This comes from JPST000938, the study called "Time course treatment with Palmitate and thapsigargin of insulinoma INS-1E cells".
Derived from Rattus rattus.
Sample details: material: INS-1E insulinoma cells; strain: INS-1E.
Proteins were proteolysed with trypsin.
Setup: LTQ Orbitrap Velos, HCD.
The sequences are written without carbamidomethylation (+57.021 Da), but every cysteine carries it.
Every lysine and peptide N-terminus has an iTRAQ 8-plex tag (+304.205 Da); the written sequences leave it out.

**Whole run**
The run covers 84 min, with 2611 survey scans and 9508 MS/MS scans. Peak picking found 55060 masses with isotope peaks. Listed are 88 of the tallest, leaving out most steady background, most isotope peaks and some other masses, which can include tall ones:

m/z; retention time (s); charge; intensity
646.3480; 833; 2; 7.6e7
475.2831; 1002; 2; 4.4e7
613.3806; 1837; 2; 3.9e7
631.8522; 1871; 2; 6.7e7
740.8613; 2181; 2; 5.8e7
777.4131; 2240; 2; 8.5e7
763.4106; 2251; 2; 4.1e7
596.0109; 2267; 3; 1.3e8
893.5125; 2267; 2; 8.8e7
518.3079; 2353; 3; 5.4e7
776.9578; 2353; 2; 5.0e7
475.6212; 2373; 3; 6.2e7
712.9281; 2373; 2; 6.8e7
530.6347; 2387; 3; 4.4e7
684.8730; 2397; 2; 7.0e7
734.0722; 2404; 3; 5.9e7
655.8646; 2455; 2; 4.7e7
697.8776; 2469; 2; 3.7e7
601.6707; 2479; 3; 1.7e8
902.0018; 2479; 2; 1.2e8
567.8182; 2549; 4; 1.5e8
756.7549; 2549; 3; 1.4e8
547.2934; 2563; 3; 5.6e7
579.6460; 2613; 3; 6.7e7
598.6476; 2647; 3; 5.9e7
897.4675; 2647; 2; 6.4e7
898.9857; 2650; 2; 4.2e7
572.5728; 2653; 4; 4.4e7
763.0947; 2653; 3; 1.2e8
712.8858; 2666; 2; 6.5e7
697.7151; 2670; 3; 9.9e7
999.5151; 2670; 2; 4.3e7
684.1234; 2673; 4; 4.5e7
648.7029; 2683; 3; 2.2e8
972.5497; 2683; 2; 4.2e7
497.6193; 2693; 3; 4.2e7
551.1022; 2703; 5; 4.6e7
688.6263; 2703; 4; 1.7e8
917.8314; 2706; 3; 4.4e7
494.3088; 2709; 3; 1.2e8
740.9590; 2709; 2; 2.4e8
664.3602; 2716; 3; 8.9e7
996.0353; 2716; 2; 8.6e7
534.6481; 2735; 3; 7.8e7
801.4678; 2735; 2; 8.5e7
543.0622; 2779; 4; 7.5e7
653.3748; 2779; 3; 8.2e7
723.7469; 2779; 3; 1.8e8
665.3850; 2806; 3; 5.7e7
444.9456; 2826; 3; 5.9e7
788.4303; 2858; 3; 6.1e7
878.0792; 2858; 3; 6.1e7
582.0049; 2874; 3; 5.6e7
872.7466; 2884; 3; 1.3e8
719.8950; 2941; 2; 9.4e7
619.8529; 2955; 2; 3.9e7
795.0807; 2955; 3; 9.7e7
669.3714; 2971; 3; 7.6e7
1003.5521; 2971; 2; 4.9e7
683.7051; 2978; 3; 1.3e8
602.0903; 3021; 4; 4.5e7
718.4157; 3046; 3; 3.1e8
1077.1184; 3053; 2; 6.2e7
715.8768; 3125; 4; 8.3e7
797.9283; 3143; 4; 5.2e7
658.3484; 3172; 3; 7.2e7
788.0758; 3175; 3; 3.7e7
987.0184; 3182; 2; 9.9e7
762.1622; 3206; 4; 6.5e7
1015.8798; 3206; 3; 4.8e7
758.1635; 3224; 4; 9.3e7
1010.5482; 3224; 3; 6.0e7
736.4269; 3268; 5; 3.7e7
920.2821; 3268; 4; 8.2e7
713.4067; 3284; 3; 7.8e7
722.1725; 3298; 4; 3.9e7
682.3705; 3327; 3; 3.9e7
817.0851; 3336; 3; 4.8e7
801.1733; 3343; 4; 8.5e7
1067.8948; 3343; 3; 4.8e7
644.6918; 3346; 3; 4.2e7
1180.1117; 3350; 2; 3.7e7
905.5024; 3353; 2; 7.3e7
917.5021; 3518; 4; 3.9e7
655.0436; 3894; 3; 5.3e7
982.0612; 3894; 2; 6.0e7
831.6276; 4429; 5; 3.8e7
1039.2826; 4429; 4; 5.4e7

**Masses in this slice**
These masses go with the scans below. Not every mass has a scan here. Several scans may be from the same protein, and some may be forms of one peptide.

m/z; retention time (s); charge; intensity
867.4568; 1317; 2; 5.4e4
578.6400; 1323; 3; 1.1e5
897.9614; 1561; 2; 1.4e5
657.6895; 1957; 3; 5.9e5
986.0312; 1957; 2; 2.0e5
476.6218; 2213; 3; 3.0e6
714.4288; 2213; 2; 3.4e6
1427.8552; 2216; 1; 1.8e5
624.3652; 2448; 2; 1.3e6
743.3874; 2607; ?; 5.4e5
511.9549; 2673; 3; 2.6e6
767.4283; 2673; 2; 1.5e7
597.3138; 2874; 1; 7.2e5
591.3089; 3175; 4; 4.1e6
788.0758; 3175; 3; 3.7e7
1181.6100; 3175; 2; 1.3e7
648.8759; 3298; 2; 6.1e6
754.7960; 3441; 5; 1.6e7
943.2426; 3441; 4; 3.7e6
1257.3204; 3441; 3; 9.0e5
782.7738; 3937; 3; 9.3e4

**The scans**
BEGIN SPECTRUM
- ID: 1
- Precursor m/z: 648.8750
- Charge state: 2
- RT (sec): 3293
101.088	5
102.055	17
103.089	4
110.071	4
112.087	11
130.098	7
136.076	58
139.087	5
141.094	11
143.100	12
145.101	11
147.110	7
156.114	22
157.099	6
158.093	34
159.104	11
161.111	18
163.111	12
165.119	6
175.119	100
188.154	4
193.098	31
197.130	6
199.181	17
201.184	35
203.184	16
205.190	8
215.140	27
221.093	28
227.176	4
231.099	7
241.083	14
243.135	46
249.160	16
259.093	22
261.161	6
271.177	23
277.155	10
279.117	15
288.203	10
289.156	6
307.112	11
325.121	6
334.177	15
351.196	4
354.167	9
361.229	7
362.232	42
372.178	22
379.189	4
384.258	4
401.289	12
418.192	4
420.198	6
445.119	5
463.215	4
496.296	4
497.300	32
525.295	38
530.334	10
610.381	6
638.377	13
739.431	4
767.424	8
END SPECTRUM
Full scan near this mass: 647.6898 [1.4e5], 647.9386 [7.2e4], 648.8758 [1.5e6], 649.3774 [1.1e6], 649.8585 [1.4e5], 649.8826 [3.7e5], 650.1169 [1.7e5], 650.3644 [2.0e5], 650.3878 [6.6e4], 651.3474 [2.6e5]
Peak annotations: 175.119 y1 +R | 288.203 y2 +L | 401.289 y3 +L | 530.334 y4 +E | 362.232 b1 +G | 525.295 b2 +Y | 638.377 b3 +L | 767.424 b4 +E | 158.093 y1-NH3 | 271.177 y2-NH3 | 384.258 y3-NH3 | 497.300 a2 | 610.381 a3 | 739.431 a4 | 354.167 internal LEE-H2O | 372.178 internal LEE | 102.055 imm(E) | 112.087 imm(R-NH3) | 136.076 imm(Y)
Potential peptides: {"GYLEELLR": "high, 99%"}
From: RUN domain-containing protein 3B (Rundc3b, Q3B7K9, Rattus norvegicus)

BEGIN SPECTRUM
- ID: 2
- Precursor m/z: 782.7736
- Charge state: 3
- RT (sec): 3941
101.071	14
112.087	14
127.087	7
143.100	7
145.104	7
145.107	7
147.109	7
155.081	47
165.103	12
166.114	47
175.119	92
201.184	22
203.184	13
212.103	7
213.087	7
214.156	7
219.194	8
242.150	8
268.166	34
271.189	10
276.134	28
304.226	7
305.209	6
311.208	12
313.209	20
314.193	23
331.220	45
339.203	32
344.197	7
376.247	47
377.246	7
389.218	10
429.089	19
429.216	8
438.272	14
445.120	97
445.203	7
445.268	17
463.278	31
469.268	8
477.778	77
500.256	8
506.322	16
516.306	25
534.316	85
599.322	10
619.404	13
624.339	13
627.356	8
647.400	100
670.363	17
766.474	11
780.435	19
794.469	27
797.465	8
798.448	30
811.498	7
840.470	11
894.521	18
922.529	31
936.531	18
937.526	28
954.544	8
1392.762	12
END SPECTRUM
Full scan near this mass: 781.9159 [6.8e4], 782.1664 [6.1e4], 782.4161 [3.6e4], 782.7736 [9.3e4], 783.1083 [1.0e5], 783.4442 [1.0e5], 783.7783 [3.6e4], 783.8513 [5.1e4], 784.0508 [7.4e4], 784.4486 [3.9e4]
Peak annotations: 175.119 y1 +R | 331.220 y2 +R | 166.114 y2 2+ | 344.197 y6 2+ | 954.544 y9 +PGL | 477.778 y9 2+ | 376.247 b1 +A | 463.278 b2 +S | 534.316 b3 +A | 647.400 b4 +L | 794.469 b5 +F | 922.529 b6 +Q | 1392.762 b10 | 313.209 y2-H2O | 314.193 y2-NH3 | 429.216 y3-NH3 | 500.256 y4-NH3 | 599.322 y5-NH3 | 670.363 y6-NH3 | 840.470 y8-NH3 | 936.531 y9-H2O | 937.526 y9-NH3 | 469.268 y9-NH3 2+ | 445.268 b2-H2O | 516.306 b3-H2O | 506.322 a3 | 619.404 a4 | 766.474 a5 | 894.521 a6 | 127.087 internal PG-CO | 155.081 internal PG | 213.087 internal DP | 214.156 internal QL-CO | 242.150 internal QL | 268.166 internal PGL | 276.134 internal FQ | 339.203 internal PGLA | 389.218 internal LFQ | 438.272 internal PGLAV | 101.071 imm(Q) | 112.087 imm(R-NH3) | 305.209 cleaved tag | 377.246 b1 isotope
Potential peptides: {"ASALFQLLEDPGLAVADRR": "high, 99%"}
From: Tubulin polyglutamylase complex subunit 1 (Tpgs1, D4A463, Rattus norvegicus)

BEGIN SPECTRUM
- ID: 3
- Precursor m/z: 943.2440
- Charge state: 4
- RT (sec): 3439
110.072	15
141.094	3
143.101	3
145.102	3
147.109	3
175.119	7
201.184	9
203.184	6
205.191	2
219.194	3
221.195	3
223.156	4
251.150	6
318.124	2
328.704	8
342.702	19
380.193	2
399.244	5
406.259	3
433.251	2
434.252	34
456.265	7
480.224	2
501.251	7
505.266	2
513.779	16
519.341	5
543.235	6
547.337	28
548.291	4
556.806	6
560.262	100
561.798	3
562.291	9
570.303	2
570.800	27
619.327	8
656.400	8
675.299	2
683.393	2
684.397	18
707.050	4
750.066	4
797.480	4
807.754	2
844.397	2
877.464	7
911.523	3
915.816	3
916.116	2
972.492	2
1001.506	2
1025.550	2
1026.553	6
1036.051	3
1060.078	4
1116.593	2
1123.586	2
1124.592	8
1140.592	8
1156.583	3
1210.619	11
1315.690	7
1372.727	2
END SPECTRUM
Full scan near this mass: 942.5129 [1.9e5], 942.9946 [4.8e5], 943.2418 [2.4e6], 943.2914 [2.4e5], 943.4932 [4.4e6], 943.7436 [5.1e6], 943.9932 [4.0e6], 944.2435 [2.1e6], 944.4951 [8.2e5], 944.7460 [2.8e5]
Peak annotations: 175.119 y1 +R | 560.262 y4 +PQC | 501.251 y8 2+ | 1060.078 y15 2+ | 707.050 y15 3+ | 1124.592 y16 2+ +E | 750.066 y16 3+ | 1210.619 y18 2+ +GD | 1315.690 y20 2+ +PL | 877.464 y20 3+ | 434.252 b1 +E | 547.337 b2 +L | 684.397 b3 +H | 342.702 b3 2+ | 797.480 b4 +L | 399.244 b4 2+ | 911.523 b5 +N | 456.265 b5 2+ | 1026.553 b6 +D | 513.779 b6 2+ | 1140.592 b7 +N | 570.800 b7 2+ | 619.327 b8 2+ +P | 318.124 y2-NH3 | 543.235 y4-NH3 | 505.266 b6-NH3 2+ | 561.798 b7-H2O 2+ | 562.291 b7-NH3 2+ | 406.259 a1 | 519.341 a2 | 656.400 a3 | 223.156 internal LH-CO | 251.150 internal LH | 480.224 internal HLND | 110.072 imm(H)
Potential peptides: {"ELHLNDNPLGDEGLKLLCEGLRDPQCR": "high, 99%"}
From: Ribonuclease inhibitor (Rnh1, P29315, Rattus norvegicus)

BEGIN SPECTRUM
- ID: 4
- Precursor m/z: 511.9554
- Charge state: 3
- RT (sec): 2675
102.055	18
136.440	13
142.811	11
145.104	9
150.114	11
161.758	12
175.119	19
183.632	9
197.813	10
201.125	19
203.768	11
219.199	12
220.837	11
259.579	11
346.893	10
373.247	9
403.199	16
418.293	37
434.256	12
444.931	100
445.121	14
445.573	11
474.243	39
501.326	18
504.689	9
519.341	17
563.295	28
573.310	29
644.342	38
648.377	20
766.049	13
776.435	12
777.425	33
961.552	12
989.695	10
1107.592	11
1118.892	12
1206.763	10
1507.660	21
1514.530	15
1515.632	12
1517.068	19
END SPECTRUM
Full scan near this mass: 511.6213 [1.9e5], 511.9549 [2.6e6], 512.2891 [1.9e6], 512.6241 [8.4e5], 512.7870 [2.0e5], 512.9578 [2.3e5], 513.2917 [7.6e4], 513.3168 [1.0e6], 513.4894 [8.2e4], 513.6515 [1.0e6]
Peak annotations: 175.119 y1 +R | 403.199 y3 +NN | 474.243 y4 +A | 573.310 y5 +V | 644.342 y6 +A | 418.293 b1 +L | 519.341 b2 +T | 648.377 b3 +E | 777.425 b4 +E | 961.552 b6 +LA | 501.326 b2-H2O | 102.055 imm(E)
Potential peptides: {"LTEELAVANNR": "high, 99%"}
From: Protein RUFY3 (Rufy3, Q5FVJ0, Rattus norvegicus)

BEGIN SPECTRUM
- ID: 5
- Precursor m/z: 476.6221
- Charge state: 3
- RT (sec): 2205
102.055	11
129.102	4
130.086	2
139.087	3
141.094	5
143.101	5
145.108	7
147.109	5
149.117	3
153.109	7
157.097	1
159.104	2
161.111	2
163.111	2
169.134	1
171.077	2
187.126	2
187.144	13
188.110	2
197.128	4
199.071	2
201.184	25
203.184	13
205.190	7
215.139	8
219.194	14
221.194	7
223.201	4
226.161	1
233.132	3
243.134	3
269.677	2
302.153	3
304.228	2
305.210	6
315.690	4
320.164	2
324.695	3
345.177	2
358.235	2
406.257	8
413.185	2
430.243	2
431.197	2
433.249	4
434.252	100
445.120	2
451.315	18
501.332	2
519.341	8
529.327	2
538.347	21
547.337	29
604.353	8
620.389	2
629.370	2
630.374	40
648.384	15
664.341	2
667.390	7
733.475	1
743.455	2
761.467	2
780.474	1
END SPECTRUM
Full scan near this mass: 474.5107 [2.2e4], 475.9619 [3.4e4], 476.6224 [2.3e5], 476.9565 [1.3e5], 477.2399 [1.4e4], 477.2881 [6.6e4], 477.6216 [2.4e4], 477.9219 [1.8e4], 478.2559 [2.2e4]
Peak annotations: 451.315 y1 +K | 226.161 y1 2+ | 538.347 y2 +S | 269.677 y2 2+ | 667.390 y3 +E | 780.474 y4 +L | 434.252 b1 +E | 547.337 b2 +I | 648.384 b3 +T | 761.467 b4 +L | 529.327 b2-H2O | 630.374 b3-H2O | 743.455 b4-H2O | 406.257 a1 | 519.341 a2 | 620.389 a3 | 733.475 a4 | 187.144 internal IT-CO | 197.128 internal IT-H2O | 215.139 internal IT | 243.134 internal LE | 102.055 imm(E) | 305.210 cleaved tag
Potential peptides: {"EITLESK": "high, 99%"}
From: Ubiquitin-like-conjugating enzyme ATG3 (Atg3, Q6AZ50, Rattus norvegicus)

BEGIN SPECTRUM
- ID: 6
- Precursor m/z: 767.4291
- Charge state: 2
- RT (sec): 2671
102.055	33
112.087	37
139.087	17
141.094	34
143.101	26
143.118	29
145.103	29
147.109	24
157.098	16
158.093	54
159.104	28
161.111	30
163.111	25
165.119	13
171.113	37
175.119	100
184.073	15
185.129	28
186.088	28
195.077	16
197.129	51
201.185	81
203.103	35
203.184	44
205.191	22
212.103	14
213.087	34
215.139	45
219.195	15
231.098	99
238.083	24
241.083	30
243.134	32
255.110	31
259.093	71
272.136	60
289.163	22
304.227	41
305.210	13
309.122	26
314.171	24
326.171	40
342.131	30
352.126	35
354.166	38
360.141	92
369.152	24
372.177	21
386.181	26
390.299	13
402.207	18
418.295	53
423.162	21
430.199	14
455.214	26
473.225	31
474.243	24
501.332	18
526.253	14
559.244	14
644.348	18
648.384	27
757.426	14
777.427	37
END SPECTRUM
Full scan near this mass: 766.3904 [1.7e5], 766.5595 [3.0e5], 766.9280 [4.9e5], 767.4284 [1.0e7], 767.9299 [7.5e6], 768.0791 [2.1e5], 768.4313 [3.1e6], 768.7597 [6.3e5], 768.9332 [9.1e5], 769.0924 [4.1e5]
The same neutral mass as scan 4, in a different charge state and at about the same time. The peaks in common include that scan's b1, b3, b4, y1, y4 and y6.
Peak annotations: 175.119 y1 +R | 289.163 y2 +N | 474.243 y4 +AN | 644.348 y6 +AV | 757.426 y7 +L | 418.295 b1 +L | 648.384 b3 +TE | 777.427 b4 +E | 158.093 y1-NH3 | 272.136 y2-NH3 | 386.181 y3-NH3 | 314.171 y6-NH3 2+ | 501.332 b2-H2O | 390.299 a1 | 342.131 internal TEE-H2O | 354.166 internal EEL-H2O | 360.141 internal TEE | 372.177 internal EEL | 473.225 internal TEEL | 102.055 imm(E) | 112.087 imm(R-NH3) | 305.210 cleaved tag
Potential peptides: {"LTEELAVANNR": "high, 99%"}
From: Protein RUFY3 (Rufy3, Q5FVJ0, Rattus norvegicus)

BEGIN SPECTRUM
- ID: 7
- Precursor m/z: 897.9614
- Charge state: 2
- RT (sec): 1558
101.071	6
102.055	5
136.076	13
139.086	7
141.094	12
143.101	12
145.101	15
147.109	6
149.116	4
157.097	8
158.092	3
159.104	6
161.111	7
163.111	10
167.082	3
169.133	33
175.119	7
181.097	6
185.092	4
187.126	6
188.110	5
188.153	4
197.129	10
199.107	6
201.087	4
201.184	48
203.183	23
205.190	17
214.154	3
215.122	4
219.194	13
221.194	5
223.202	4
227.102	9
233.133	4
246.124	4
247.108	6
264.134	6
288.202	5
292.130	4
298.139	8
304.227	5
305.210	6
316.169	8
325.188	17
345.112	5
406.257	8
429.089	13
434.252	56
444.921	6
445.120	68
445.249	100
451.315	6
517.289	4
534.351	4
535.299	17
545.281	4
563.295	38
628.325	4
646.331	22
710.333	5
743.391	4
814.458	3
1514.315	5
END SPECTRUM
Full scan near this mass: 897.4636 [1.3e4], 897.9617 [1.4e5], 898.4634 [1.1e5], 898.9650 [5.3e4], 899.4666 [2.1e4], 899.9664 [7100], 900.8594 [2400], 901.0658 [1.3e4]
Peak annotations: none made
Potential peptides: no reliable match

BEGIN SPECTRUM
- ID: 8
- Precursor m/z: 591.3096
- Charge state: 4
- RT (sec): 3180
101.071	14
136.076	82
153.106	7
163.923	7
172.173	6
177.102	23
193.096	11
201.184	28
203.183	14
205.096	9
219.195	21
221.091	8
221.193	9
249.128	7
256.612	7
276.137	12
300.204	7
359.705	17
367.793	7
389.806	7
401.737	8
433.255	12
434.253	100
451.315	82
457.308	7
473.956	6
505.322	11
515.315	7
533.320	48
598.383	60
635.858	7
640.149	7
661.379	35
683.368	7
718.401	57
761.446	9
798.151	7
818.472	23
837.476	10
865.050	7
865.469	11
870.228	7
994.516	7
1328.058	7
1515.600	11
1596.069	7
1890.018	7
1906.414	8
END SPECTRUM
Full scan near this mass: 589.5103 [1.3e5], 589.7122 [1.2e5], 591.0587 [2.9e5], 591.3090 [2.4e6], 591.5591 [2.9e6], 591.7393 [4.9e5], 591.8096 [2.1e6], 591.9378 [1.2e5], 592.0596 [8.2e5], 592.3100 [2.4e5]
Peak annotations: 451.315 y1 +K | 598.383 y2 +F | 761.446 y3 +Y | 818.472 y4 +G | 434.253 b1 +E | 533.320 b2 +V | 661.379 b3 +Q | 718.401 b4 +G | 865.469 b5 +F | 994.516 b6 +E | 515.315 b2-H2O | 505.322 a2 | 837.476 a5 | 177.102 internal GF-CO | 193.096 internal GY-CO | 205.096 internal GF | 221.091 internal GY | 276.137 internal FQ | 101.071 imm(Q) | 136.076 imm(Y)
Potential peptides: {"EVQGFESSTFQGYFK": "high, 99%"}
From: Gelsolin (Gsn, Q68FP1, Rattus norvegicus)

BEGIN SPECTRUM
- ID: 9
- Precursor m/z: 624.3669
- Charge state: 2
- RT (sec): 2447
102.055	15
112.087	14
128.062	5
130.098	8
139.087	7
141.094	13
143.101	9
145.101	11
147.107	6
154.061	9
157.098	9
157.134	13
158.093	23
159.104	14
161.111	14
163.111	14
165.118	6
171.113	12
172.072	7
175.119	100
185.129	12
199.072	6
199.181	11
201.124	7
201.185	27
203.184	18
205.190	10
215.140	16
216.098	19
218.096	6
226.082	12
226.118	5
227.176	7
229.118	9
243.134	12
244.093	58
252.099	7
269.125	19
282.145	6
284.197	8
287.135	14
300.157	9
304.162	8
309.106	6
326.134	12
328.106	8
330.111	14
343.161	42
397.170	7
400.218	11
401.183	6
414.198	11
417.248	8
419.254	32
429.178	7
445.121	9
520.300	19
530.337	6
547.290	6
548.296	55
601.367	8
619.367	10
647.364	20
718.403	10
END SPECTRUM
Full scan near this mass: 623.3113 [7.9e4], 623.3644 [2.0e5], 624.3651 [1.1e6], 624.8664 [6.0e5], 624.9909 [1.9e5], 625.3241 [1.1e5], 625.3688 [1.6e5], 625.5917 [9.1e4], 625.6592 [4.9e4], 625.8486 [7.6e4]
Peak annotations: 175.119 y1 +R | 304.162 y2 +E | 417.248 y3 +L | 530.337 y4 +L | 601.367 y5 +A | 419.254 b1 +N | 548.296 b2 +E | 647.364 b3 +V | 718.403 b4 +A | 158.093 y1-NH3 | 287.135 y2-NH3 | 400.218 y3-NH3 | 520.300 a2 | 619.367 a3 | 282.145 internal EVA-H2O | 284.197 internal VAL | 300.157 internal EVA | 102.055 imm(E) | 112.087 imm(R-NH3)
Potential peptides: {"NEVALLER": "high, 99%"}
From: Cation-dependent mannose-6-phosphate receptor (M6pr, Q6AY20, Rattus norvegicus)

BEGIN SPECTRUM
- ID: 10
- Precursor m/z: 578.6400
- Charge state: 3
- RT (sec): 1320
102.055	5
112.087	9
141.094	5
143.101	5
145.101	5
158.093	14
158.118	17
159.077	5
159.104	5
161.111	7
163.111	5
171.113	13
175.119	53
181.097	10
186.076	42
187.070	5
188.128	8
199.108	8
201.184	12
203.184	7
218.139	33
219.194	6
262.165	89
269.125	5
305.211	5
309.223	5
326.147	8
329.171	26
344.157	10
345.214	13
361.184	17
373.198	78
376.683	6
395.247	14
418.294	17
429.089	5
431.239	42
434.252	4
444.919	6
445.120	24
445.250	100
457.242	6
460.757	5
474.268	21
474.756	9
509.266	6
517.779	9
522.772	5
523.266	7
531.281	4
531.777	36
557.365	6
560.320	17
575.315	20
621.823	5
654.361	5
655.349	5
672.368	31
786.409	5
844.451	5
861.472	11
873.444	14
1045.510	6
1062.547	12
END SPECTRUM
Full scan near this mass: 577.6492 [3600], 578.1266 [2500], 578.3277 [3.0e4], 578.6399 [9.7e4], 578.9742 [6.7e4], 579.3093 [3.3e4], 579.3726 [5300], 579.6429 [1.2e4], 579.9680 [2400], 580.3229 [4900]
Peak annotations: 175.119 y1 +R | 361.184 y3 +GE | 181.097 y3 2+ | 474.268 y4 +L | 575.315 y5 +T | 672.368 y6 +P | 786.409 y7 +N | 873.444 y8 +S | 418.294 b1 +L | 345.214 b3 2+ +RD | 861.472 b5 +GD | 431.239 b5 2+ | 474.756 b6 2+ +S | 1062.547 b7 +N | 531.777 b7 2+ | 158.093 y1-NH3 | 344.157 y3-NH3 | 457.242 y4-NH3 | 654.361 y6-H2O | 655.349 y6-NH3 | 557.365 b2-NH3 | 844.451 b5-NH3 | 522.772 b7-H2O 2+ | 621.823 b9-H2O 2+ | 102.055 imm(E) | 112.087 imm(R-NH3) | 305.211 cleaved tag | 523.266 b7-H2O 2+ isotope
Potential peptides: {"LRDGDSNPTLGER": "high, 99%"}
From: Huntingtin (Htt, P51111, Rattus norvegicus)

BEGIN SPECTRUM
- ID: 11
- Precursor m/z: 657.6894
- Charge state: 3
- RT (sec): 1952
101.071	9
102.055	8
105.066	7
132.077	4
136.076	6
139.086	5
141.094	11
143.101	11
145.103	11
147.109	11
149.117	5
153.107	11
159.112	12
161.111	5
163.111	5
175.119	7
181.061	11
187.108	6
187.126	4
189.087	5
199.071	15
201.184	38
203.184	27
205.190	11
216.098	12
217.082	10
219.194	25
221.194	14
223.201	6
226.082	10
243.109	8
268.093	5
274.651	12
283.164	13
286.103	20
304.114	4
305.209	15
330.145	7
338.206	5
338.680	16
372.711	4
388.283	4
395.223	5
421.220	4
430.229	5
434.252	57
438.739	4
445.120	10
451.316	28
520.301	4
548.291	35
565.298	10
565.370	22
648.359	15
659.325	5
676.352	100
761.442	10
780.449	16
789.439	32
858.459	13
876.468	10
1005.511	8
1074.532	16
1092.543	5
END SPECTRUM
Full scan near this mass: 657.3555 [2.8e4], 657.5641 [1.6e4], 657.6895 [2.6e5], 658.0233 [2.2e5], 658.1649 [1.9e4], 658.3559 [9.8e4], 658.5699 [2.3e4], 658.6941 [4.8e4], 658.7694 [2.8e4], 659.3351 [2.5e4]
Peak annotations: 451.316 y1 +K | 780.449 y4 +SQN | 648.359 y9 2+ | 434.252 b1 +E | 548.291 b2 +N | 676.352 b3 +Q | 789.439 b4 +L | 876.468 b5 +S | 1005.511 b6 +E | 1092.543 b7 +S | 659.325 b3-NH3 | 858.459 b5-H2O | 1074.532 b7-H2O | 520.301 a2 | 761.442 a4 | 159.112 internal SV-CO | 187.108 internal SV | 189.087 internal SE-CO | 199.071 internal SE-H2O | 216.098 internal SQ | 217.082 internal SE | 243.109 internal NQ | 286.103 internal SES-H2O | 304.114 internal SES | 330.145 internal SQN | 101.071 imm(Q) | 102.055 imm(E) | 305.209 cleaved tag
Potential peptides: {"ENQLSESVSQNK": "high, 99%"}
From: RUN domain-containing protein 3B (Rundc3b, Q3B7K9, Rattus norvegicus)

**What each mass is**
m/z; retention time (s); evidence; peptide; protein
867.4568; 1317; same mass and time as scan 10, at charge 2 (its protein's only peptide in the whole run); LRDGDSNPTLGER; Htt (rests on one peptide)
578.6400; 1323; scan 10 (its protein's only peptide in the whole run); LRDGDSNPTLGER; Htt (rests on one peptide)
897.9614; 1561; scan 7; unknown; -
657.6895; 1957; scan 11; ENQLSESVSQNK; Rundc3b
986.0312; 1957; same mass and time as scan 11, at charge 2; ENQLSESVSQNK; Rundc3b
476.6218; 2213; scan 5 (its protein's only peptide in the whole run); EITLESK; Atg3 (rests on one peptide)
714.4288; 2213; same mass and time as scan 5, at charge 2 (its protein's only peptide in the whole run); EITLESK; Atg3 (rests on one peptide)
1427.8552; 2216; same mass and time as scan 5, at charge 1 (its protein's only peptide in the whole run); EITLESK; Atg3 (rests on one peptide)
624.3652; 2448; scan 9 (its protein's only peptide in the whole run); NEVALLER; M6pr (rests on one peptide)
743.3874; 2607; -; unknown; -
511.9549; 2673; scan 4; LTEELAVANNR; Rufy3
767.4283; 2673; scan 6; LTEELAVANNR; Rufy3
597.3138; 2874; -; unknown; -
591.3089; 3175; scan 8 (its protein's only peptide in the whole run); EVQGFESSTFQGYFK; Gsn (rests on one peptide)
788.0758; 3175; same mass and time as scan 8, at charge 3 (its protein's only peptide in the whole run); EVQGFESSTFQGYFK; Gsn (rests on one peptide)
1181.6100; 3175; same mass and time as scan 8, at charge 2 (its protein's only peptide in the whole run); EVQGFESSTFQGYFK; Gsn (rests on one peptide)
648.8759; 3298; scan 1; GYLEELLR; Rundc3b
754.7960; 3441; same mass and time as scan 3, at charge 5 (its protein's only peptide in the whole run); ELHLNDNPLGDEGLKLLCEGLRDPQCR; Rnh1 (rests on one peptide)
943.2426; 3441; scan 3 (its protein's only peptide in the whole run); ELHLNDNPLGDEGLKLLCEGLRDPQCR; Rnh1 (rests on one peptide)
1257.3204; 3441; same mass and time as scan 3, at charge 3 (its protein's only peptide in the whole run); ELHLNDNPLGDEGLKLLCEGLRDPQCR; Rnh1 (rests on one peptide)
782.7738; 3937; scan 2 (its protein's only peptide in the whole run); ASALFQLLEDPGLAVADRR; Tpgs1 (rests on one peptide)

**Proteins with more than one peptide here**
- Scans 1 and 11: 2 peptides of RUN domain-containing protein 3B (Rundc3b, Q3B7K9, Rattus norvegicus). These scans cover residues 263-270 and 273-284 of its 403 residues.